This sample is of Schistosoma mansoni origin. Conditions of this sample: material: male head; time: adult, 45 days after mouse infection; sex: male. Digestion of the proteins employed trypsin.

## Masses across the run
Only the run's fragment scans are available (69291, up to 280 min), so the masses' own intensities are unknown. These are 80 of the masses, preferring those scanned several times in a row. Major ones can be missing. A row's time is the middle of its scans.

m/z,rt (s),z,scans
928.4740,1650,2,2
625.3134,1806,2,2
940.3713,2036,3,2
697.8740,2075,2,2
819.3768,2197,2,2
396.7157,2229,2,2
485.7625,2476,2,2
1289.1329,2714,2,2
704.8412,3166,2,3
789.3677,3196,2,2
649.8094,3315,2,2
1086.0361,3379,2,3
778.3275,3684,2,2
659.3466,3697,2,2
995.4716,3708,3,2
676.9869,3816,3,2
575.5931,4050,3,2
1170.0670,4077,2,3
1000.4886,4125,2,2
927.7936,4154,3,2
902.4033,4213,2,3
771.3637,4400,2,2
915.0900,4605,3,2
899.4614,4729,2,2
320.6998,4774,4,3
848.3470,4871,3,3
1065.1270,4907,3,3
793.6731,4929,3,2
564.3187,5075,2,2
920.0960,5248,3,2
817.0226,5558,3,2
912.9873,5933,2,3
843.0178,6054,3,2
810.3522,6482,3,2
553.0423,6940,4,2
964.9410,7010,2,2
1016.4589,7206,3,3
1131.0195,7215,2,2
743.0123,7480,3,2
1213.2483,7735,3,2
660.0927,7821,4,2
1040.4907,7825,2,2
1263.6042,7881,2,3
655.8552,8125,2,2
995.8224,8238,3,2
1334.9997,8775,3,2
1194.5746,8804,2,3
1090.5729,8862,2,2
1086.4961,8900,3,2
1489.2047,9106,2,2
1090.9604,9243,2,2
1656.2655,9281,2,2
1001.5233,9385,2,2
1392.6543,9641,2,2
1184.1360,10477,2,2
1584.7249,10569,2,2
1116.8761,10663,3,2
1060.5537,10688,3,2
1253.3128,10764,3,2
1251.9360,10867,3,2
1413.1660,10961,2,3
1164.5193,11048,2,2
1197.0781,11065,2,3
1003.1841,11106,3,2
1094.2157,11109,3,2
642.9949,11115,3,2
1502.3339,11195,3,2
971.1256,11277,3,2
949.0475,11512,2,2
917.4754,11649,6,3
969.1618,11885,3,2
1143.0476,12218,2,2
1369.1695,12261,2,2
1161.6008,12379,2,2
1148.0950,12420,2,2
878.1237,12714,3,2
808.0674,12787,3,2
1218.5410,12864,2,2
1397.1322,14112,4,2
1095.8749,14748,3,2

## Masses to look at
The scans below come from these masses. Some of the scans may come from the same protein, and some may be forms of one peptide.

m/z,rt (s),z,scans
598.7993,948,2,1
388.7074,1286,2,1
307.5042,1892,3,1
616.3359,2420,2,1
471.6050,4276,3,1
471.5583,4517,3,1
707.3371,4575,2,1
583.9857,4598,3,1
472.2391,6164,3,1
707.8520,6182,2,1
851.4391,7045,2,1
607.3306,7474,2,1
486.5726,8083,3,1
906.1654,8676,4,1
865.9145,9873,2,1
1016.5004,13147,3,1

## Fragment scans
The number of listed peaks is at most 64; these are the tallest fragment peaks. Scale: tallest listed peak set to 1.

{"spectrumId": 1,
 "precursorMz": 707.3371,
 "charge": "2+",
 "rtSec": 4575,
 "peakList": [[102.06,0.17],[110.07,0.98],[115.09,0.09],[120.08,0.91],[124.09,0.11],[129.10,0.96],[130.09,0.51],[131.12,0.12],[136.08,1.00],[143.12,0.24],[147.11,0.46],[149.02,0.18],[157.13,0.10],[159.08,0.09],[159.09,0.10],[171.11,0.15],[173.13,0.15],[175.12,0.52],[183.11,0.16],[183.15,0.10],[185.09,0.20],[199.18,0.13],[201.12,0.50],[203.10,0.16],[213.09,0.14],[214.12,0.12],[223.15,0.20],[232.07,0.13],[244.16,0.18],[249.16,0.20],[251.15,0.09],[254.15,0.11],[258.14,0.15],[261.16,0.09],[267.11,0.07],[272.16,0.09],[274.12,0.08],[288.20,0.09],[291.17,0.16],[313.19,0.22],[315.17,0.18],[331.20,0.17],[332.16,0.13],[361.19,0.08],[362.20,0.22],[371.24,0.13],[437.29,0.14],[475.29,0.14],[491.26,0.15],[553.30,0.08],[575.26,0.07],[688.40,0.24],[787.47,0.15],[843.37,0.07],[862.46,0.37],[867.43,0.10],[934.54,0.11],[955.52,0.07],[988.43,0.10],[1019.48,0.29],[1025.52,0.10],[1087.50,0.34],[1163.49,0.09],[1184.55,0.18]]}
Candidate: EVPPFSEEHWR isolated at M+1
Match confidence: 40%
Also possible: something unlisted (confidence 60%)
Protein: Cytochrome c oxidase assembly protein COX15-like protein (A0A5K4FC44), if the peptide is right
Peak labels:
102.06,a1
110.07,imm(H)
120.08,imm(F)
159.09,imm(W)
175.12,y1
201.12,a2
332.16,int(PFS)
843.37,y6
1087.50,y8
1184.55,y9

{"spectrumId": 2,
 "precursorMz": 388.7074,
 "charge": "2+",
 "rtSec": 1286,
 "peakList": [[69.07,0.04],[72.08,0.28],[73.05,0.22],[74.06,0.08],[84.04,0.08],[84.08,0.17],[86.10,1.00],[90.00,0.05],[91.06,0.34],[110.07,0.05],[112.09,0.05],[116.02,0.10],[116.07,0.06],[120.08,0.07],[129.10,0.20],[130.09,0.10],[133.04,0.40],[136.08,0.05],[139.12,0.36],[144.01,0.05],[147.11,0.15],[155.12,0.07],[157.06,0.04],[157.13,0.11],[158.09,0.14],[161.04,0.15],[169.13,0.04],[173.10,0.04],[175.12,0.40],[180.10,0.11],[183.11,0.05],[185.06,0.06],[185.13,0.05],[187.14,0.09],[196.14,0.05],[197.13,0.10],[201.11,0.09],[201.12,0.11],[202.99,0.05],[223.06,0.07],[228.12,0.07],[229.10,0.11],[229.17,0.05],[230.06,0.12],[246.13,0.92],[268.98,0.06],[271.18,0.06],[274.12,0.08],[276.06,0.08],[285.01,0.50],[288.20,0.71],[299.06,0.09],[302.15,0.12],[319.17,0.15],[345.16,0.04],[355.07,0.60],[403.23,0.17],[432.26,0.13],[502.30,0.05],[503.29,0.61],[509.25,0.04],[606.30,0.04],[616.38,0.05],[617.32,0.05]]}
Candidate: C[Carbamidomethyl]IAIGSR
Match confidence: 99%
Protein: Proteasome subunit alpha type (A0A5K4F0M9)
Peak labels:
86.10,imm(L/I)
112.09,imm(R-NH3)
133.04,a1
158.09,y1-NH3
175.12,y1
246.13,a2
274.12,b2
302.15,y3-NH3
319.17,y3
345.16,b3
432.26,y4
503.29,y5
616.38,y6

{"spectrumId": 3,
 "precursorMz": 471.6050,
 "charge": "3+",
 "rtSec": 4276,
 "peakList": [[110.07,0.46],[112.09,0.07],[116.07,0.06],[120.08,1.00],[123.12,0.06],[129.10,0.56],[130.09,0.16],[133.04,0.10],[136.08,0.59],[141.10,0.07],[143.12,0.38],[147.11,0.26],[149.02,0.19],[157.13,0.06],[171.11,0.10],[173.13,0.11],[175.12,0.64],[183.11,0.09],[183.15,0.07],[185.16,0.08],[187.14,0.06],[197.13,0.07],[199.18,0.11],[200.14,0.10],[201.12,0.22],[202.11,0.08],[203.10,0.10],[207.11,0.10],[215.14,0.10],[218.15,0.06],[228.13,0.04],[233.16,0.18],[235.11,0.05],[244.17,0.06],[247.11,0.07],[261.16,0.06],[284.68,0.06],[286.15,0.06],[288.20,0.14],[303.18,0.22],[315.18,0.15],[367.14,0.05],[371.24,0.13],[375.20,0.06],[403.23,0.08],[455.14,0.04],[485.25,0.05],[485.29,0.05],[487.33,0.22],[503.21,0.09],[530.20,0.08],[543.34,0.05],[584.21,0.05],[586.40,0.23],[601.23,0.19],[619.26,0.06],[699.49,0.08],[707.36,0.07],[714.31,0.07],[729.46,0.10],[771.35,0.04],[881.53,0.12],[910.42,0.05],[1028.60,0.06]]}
Candidate: NHDYAIIVALKR
Match confidence: 99%
Protein: Proteasome subunit alpha type (A0A5K4F0M9)
Peak labels:
110.07,imm(H)
112.09,imm(R-NH3)
136.08,imm(Y)
175.12,y1
200.14,y3-NH3^2
367.14,b3
487.33,y4
530.20,b4
584.21,b5-NH3
586.40,y5
601.23,b5
699.49,y6

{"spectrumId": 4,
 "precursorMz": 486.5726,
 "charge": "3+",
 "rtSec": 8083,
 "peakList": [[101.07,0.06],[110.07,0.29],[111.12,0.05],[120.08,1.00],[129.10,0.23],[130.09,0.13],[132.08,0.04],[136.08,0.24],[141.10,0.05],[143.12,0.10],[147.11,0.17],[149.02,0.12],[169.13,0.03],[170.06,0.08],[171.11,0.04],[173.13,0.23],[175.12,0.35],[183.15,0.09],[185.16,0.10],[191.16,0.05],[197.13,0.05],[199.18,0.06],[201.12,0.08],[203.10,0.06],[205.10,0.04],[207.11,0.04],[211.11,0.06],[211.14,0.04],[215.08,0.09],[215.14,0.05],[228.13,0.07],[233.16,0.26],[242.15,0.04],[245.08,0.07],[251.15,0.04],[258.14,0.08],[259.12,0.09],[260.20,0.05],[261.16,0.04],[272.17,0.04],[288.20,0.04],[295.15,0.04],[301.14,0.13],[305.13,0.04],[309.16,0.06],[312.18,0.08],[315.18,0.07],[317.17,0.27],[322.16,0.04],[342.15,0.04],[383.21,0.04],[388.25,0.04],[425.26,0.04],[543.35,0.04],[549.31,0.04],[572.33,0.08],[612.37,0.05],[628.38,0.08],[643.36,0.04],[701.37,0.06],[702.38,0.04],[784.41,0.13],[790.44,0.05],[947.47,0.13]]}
Candidate: FIWYM[Oxidation]EFIHR
Match confidence: 99%
Protein: Cytochrome c oxidase assembly protein COX15-like protein (A0A5K4FC44)
Peak labels:
110.07,imm(H)
120.08,imm(F)
136.08,imm(Y)
175.12,y1
233.16,a2
261.16,b2
295.15,y2-NH3
312.18,y2
425.26,y3
572.33,y4
701.37,y5
784.41,y6-CH4SO
947.47,y7-CH4SO

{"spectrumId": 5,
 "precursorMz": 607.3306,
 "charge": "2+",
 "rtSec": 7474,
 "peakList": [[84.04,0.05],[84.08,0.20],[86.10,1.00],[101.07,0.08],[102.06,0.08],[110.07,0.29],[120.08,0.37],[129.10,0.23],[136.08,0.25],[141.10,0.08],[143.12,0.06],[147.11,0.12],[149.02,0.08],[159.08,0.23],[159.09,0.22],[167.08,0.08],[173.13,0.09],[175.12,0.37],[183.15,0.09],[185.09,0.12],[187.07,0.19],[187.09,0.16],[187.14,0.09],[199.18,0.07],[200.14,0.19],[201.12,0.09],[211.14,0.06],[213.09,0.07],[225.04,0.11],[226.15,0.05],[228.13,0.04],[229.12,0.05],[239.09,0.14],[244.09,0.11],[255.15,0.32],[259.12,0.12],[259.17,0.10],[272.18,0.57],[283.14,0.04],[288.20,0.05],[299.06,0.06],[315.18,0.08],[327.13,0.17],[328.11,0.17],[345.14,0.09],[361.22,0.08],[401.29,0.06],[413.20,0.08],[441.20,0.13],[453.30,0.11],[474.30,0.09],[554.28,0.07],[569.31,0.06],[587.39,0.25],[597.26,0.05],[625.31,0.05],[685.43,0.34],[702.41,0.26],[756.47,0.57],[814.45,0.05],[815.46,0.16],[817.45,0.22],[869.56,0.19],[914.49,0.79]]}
Candidate: WIPDDLIVSR
Match confidence: 99%
Protein: Cytochrome c oxidase assembly protein COX15-like protein (A0A5K4FC44)
Peak labels:
86.10,imm(L/I)
159.09,imm(W)
175.12,y1
272.18,a2
328.11,int(PDD)
361.22,y3
441.20,int(IPDD)
474.30,y4
554.28,int(PDDLI)
587.39,y5
702.41,y6
817.45,y7
914.49,y8
Another precursor seems to contribute: DAGTIAGLNILR, 2+, precursor 607.35. Ions: b2 187.07, b3 244.09, y2 288.20, b4 345.14, y3 401.29, y6 685.43, y7 756.47, y8 869.56

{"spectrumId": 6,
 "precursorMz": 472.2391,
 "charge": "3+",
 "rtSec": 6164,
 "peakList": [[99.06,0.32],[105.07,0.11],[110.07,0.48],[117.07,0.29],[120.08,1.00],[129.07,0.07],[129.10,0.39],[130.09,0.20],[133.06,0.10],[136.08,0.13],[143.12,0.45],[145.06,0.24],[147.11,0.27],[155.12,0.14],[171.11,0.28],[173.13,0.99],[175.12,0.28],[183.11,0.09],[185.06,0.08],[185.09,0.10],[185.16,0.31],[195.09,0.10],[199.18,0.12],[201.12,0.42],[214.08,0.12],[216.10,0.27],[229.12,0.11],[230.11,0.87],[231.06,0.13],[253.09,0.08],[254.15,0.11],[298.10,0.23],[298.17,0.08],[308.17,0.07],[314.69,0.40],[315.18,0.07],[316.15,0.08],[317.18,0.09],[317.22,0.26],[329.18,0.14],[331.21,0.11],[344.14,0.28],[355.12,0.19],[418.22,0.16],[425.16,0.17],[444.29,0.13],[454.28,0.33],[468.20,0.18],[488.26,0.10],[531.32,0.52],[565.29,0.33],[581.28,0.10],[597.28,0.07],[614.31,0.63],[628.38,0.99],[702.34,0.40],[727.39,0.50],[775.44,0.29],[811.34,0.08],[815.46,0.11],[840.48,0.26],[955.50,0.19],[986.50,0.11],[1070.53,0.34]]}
Candidate: GSSLDDLIC[Carbamidomethyl]HGLK
Match confidence: 99%
Protein: Proteasome subunit alpha type (A0A5K4F0M9)
Peak labels:
110.07,imm(H)
117.07,a2
129.10,y1-H2O
130.09,y1-NH3
145.06,b2
147.11,y1
214.08,b3-H2O
308.17,int(HGL)
316.15,int(SLD)
317.22,y3
344.14,int(LDD)
355.12,int(C[Carbamidomethyl]HG)
454.28,y4
468.20,int(IC[Carbamidomethyl]HG)
597.28,y5-NH3
614.31,y5
727.39,y6
840.48,y7
955.50,y8
1070.53,y9

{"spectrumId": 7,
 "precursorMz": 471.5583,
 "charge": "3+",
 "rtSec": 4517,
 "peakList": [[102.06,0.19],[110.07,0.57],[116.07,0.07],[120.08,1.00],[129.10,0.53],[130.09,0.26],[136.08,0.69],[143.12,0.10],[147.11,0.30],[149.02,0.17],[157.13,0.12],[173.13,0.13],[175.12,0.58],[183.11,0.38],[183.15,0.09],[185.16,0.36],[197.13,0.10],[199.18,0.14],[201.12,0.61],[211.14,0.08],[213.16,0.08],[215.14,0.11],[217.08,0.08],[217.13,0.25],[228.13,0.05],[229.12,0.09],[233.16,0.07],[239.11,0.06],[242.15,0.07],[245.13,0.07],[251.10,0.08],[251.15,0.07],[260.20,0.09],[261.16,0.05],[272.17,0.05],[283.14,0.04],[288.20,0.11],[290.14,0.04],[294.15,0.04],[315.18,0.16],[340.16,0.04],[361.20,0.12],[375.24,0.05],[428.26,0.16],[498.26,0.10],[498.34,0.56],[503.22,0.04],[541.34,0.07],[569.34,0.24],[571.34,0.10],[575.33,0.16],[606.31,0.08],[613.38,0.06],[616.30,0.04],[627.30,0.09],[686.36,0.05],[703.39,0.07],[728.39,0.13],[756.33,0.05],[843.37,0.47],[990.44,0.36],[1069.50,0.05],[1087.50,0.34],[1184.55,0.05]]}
Candidate: EVPPFSEEHWR
Match confidence: 99%
Protein: Cytochrome c oxidase assembly protein COX15-like protein (A0A5K4FC44)
Peak labels:
102.06,a1
110.07,imm(H)
120.08,imm(F)
175.12,y1
197.13,int(VP)
201.12,a2
217.08,int(SE)
217.13,int(PF-CO)
229.12,b2
245.13,int(PF)
361.20,y2
498.26,y3
627.30,y4
756.33,y5
843.37,y6
990.44,y7
1069.50,y8-H2O
1087.50,y8
1184.55,y9

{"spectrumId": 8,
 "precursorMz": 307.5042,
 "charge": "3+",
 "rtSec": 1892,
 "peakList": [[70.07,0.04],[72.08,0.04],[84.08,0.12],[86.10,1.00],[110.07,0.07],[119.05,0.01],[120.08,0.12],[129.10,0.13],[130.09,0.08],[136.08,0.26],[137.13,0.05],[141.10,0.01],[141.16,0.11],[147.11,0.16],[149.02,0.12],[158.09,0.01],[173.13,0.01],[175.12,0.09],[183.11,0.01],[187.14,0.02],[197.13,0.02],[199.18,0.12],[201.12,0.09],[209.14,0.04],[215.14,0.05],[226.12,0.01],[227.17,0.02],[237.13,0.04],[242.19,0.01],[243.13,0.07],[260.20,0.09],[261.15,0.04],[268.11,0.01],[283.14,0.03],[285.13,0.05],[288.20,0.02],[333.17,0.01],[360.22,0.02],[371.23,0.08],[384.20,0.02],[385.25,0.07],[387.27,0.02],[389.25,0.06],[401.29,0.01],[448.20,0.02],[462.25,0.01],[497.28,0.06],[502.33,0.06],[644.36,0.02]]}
Candidate: HFYIVNK
Match confidence: 45%
Also possible: IYFHVNK (confidence 20%); something unlisted (confidence 35%)
The fragments do not clearly separate these candidates.
Peak labels (top candidate):
72.08,imm(V)
84.08,imm(K-NH3)
86.10,imm(L/I)
110.07,imm(H)
120.08,imm(F)
129.10,y1-H2O
130.09,y1-NH3
136.08,imm(Y)
147.11,y1
261.15,y2
285.13,b2
360.22,y3
448.20,b3

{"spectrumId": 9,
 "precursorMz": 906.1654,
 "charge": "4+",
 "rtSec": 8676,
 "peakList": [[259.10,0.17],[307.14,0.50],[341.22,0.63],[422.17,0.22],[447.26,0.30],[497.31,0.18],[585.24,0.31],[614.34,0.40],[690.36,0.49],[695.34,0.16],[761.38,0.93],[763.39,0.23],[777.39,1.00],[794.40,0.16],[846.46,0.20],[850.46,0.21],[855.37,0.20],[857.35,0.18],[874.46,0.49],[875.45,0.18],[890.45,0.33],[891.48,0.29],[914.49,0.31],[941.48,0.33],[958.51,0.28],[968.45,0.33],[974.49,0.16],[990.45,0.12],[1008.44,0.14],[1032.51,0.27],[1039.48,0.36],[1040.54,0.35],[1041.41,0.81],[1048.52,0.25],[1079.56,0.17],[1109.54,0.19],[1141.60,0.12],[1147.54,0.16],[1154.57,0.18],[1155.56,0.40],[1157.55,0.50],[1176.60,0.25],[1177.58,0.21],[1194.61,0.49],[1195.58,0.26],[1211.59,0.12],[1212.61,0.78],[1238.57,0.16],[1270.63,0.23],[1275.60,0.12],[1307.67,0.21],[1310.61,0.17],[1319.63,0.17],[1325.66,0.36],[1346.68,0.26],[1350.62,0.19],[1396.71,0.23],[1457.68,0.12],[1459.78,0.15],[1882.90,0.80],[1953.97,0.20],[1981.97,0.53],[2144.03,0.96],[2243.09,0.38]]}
Candidate: RPFGVGM[Oxidation]LVTGC[Carbamidomethyl]DALGPHVYYLC[Carbamidomethyl]PSSNAYDC[Carbamidomethyl]K isolated at M+1
Match confidence: 90%
Protein: Proteasome subunit alpha type (A0A5K4F0M9)
Peak labels:
307.14,y2
422.17,y3
585.24,y4
614.34,b6
761.38,b7
846.46,a8
857.35,y7
874.46,b8
2144.03,b20

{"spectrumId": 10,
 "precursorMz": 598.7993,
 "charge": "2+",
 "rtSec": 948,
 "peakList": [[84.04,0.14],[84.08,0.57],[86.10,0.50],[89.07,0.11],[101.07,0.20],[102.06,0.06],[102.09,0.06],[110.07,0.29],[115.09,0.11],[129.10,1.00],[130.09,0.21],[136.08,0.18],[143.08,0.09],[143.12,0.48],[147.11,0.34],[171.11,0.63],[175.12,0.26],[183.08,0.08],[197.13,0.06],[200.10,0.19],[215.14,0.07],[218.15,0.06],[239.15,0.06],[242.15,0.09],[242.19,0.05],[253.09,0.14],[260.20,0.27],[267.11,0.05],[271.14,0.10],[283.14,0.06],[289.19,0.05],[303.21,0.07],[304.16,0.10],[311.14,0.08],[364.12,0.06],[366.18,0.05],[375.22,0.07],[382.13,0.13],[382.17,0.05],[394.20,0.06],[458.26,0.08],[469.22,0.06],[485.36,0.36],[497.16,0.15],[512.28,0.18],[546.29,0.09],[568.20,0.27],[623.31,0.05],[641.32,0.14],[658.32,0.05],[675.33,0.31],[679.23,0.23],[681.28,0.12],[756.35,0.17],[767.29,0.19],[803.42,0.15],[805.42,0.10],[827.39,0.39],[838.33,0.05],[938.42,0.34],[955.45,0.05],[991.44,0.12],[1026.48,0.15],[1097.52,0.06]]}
Candidate: VAAQADEHDIK
Match confidence: 99%
Protein: Tubulin-specific chaperone A (A0A3Q0KCZ4)
Peak labels:
84.04,imm(E-H2O)
84.08,imm(K-NH3)
86.10,imm(L/I)
101.07,imm(Q)
102.06,imm(E)
110.07,imm(H)
115.09,int(AA-CO)
129.10,y1-H2O
130.09,y1-NH3
143.08,int(AA)
143.12,a2
147.11,y1
171.11,b2
200.10,int(AQ)
242.15,b3
242.19,y2-H2O
253.09,int(HD)
260.20,y2
267.11,int(EH)
271.14,int(AAQ)
364.12,int(DEH-H2O)
366.18,int(HDI)
375.22,y3
382.13,int(DEH)
469.22,y8-H2O^2
497.16,int(DEHD)
512.28,y4
623.31,y5-H2O
641.32,y5
756.35,y6
827.39,y7
938.42,y8-NH3
955.45,y8
1026.48,y9
1097.52,y10

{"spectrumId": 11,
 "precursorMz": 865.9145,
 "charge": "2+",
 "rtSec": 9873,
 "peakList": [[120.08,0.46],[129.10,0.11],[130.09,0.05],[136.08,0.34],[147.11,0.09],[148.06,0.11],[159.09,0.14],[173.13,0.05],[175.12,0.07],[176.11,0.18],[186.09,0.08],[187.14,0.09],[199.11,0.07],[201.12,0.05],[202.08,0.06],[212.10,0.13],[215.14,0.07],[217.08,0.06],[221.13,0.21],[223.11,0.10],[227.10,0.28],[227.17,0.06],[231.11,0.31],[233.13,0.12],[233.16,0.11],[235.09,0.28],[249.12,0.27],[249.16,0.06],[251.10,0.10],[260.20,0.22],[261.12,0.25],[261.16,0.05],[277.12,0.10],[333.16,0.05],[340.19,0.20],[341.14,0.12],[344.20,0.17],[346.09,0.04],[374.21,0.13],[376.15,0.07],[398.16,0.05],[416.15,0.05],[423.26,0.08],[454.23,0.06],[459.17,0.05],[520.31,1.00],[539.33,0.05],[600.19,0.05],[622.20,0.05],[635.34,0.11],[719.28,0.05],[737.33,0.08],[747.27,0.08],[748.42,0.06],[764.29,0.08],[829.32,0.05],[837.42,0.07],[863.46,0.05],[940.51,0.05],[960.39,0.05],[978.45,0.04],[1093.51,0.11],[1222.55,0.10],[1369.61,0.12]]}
Candidate: FTIFEDDDIDPYLK
Match confidence: 99%
Protein: Proteasome subunit alpha type (A0A5K4F0M9)
Peak labels:
120.08,imm(F)
129.10,y1-H2O
130.09,y1-NH3
136.08,imm(Y)
147.11,y1
187.14,int(TI-CO)
215.14,int(TI)
221.13,a2
231.11,b2-H2O
233.13,int(PY-CO)
233.16,int(IF-CO)
249.12,b2
260.20,y2
261.12,int(PY)
261.16,int(IF)
277.12,int(FE)
344.20,b3-H2O
346.09,int(DDD)
374.21,int(PYL)
376.15,int(DPY)
423.26,y3
459.17,int(DDDI)
520.31,y4
635.34,y5
748.42,y6
1093.51,y9
1222.55,y10
1369.61,y11

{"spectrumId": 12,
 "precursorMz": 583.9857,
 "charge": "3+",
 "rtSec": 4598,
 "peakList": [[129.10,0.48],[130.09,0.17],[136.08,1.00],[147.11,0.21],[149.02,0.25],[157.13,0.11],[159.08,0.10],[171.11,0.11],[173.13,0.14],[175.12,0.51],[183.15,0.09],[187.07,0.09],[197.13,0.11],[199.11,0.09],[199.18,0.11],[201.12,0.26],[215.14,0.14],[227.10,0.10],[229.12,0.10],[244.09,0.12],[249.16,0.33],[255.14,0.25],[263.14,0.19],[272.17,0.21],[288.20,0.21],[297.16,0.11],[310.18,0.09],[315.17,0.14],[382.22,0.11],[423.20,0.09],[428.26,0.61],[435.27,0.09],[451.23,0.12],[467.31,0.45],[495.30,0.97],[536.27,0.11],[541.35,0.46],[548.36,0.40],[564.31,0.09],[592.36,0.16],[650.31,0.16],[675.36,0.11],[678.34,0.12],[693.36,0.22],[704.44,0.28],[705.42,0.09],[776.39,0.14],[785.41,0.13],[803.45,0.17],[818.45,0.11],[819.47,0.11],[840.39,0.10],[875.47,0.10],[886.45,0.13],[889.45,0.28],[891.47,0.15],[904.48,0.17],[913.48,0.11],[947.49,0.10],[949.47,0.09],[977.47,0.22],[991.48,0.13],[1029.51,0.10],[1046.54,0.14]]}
Candidate: RPAGLPPNENYIGVPR
Match confidence: 99%
Protein: Cytochrome c oxidase assembly protein COX15-like protein (A0A5K4FC44)
Peak labels:
136.08,imm(Y)
175.12,y1
255.14,y2-NH3
272.17,y2
382.22,b4
428.26,y4
467.31,a5
495.30,b5
541.35,y5
592.36,b6
803.45,b8
818.45,y7
875.47,precursor^2
947.49,y8
1029.51,b10-NH3
1046.54,b10

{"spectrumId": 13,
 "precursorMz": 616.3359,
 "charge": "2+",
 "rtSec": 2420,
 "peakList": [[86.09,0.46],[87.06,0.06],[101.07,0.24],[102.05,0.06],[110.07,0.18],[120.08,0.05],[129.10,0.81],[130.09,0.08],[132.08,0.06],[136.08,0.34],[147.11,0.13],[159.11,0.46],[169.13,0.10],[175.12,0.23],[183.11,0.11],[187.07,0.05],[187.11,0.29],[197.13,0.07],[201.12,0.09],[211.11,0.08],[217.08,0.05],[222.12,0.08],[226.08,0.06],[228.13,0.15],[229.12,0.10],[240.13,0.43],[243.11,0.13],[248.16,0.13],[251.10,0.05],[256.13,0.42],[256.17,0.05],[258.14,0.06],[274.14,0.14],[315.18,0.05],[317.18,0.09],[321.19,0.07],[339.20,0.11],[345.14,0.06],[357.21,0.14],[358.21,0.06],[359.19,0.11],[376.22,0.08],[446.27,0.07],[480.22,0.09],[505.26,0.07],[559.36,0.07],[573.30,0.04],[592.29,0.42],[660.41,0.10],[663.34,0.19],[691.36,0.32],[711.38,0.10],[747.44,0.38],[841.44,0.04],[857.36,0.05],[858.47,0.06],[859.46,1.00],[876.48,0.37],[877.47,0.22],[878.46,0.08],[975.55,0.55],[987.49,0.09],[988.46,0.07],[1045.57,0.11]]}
Candidate: SVSVPVSQATTR
Match confidence: 70%
Also possible: something unlisted (confidence 30%)
Protein: Cytochrome c oxidase assembly protein COX15-like protein (A0A5K4FC44), if the peptide is right
Peak labels:
101.07,imm(Q)
159.11,a2
175.12,y1
187.11,b2
256.13,b3-H2O
274.14,b3
663.34,y6
859.46,y8
1045.57,y10

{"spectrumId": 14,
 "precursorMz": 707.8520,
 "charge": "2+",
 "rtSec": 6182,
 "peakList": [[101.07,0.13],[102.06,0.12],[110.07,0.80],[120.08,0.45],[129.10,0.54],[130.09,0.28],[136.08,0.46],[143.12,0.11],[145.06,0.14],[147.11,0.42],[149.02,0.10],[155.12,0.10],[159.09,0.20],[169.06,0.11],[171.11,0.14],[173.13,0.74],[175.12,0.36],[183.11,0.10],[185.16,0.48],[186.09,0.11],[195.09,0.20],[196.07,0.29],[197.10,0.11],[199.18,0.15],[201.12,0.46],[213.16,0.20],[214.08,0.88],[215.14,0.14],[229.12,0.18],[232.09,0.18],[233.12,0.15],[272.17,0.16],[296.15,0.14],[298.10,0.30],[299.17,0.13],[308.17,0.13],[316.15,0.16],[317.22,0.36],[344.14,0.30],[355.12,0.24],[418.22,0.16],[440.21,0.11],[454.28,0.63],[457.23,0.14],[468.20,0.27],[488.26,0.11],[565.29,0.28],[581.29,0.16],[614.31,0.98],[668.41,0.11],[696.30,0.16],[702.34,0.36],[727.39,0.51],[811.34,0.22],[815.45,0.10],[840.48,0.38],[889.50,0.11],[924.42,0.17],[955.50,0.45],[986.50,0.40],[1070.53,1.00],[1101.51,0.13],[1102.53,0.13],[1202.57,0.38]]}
The same neutral mass as scan 6, at another charge and at about the same time. Recurring here: scan 6's y1, y3, y4, y5, y6, y7, y8 and y9.
Candidate: GSSLDDLIC[Carbamidomethyl]HGLK
Match confidence: 99%
Protein: Proteasome subunit alpha type (A0A5K4F0M9)
Peak labels:
110.07,imm(H)
129.10,y1-H2O
130.09,y1-NH3
145.06,b2
147.11,y1
214.08,b3-H2O
232.09,b3
308.17,int(HGL)
316.15,int(SLD)
317.22,y3
344.14,int(LDD)
355.12,int(C[Carbamidomethyl]HG)
454.28,y4
457.23,int(LDDL)
468.20,int(IC[Carbamidomethyl]HG)
614.31,y5
727.39,y6
840.48,y7
955.50,y8
1070.53,y9

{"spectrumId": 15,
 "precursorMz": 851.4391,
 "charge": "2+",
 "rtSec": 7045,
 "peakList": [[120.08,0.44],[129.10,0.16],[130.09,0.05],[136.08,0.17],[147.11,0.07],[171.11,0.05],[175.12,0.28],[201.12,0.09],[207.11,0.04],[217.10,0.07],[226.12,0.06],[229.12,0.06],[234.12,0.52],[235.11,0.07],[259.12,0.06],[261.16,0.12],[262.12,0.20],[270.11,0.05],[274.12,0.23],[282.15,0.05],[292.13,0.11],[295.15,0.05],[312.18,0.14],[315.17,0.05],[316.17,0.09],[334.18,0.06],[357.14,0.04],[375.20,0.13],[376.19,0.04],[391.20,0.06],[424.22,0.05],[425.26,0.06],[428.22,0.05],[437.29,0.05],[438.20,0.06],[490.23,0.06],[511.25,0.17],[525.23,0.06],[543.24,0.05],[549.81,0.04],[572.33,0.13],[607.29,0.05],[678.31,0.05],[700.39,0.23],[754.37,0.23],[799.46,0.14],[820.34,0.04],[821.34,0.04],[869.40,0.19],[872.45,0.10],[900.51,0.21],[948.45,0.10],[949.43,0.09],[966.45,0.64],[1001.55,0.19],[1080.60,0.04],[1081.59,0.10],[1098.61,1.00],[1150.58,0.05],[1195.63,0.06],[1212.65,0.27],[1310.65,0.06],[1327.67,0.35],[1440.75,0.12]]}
Candidate: NFLDNPTTVQFIHR
Match confidence: 99%
Protein: Cytochrome c oxidase assembly protein COX15-like protein (A0A5K4FC44)
Peak labels:
120.08,imm(F)
175.12,y1
201.12,int(TV)
229.12,int(LD)
234.12,a2
262.12,b2
295.15,y2-NH3
312.18,y2
375.20,b3
376.19,int(FLD)
425.26,y3
490.23,b4
549.81,y9^2
572.33,y4
700.39,y5
799.46,y6
900.51,y7
1001.55,y8
1080.60,y9-H2O
1081.59,y9-NH3
1098.61,y9
1195.63,y10-NH3
1212.65,y10
1310.65,y11-NH3
1327.67,y11
1440.75,y12

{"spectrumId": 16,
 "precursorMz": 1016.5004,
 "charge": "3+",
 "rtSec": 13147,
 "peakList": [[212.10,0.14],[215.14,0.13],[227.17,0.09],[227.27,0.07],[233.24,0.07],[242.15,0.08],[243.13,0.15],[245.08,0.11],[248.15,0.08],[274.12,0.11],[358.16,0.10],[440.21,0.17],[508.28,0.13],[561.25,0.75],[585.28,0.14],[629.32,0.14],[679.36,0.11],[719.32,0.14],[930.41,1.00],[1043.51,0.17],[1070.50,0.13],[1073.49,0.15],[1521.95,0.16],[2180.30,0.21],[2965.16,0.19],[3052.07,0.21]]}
Candidate: unassigned

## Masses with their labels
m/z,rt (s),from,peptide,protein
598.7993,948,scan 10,VAAQADEHDIK,Tubulin-specific chaperone A (A0A3Q0KCZ4)
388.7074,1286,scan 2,C[Carbamidomethyl]IAIGSR,Proteasome subunit alpha type (A0A5K4F0M9)
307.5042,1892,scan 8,HFYIVNK (only a guess),-
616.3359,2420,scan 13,SVSVPVSQATTR (uncertain),"Cytochrome c oxidase assembly protein COX15-like protein (A0A5K4FC44), if the peptide is right"
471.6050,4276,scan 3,NHDYAIIVALKR,Proteasome subunit alpha type (A0A5K4F0M9)
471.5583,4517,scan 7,EVPPFSEEHWR,Cytochrome c oxidase assembly protein COX15-like protein (A0A5K4FC44)
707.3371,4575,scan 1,EVPPFSEEHWR isolated at M+1 (only a guess),"Cytochrome c oxidase assembly protein COX15-like protein (A0A5K4FC44), if the peptide is right"
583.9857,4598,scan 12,RPAGLPPNENYIGVPR,Cytochrome c oxidase assembly protein COX15-like protein (A0A5K4FC44)
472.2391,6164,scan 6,GSSLDDLIC[Carbamidomethyl]HGLK,Proteasome subunit alpha type (A0A5K4F0M9)
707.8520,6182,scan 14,GSSLDDLIC[Carbamidomethyl]HGLK,Proteasome subunit alpha type (A0A5K4F0M9)
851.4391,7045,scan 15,NFLDNPTTVQFIHR,Cytochrome c oxidase assembly protein COX15-like protein (A0A5K4FC44)
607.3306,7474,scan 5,WIPDDLIVSR,Cytochrome c oxidase assembly protein COX15-like protein (A0A5K4FC44)
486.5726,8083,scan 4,FIWYM[Oxidation]EFIHR,Cytochrome c oxidase assembly protein COX15-like protein (A0A5K4FC44)
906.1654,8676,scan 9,RPFGVGM[Oxidation]LVTGC[Carbamidomethyl]DALGPHVYYLC[Carbamidomethyl]PSSNAYDC[Carbamidomethyl]K isolated at M+1,Proteasome subunit alpha type (A0A5K4F0M9)
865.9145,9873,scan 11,FTIFEDDDIDPYLK,Proteasome subunit alpha type (A0A5K4F0M9)
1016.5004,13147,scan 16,not assigned,-

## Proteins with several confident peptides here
- Scans 2, 3, 6, 9, 11 and 14: 5 peptides of Proteasome subunit alpha type (A0A5K4F0M9). These scans cover residues 40-51, 126-164, 181-193 and 221-234 of its 263 residues.
- Scans 4, 5, 7, 12 and 15: 5 peptides of Cytochrome c oxidase assembly protein COX15-like protein (A0A5K4FC44). These scans cover residues 90-100, 129-138, 196-211, 294-303 and 310-323 of its 409 residues. Scans 1 and 13 may belong here too.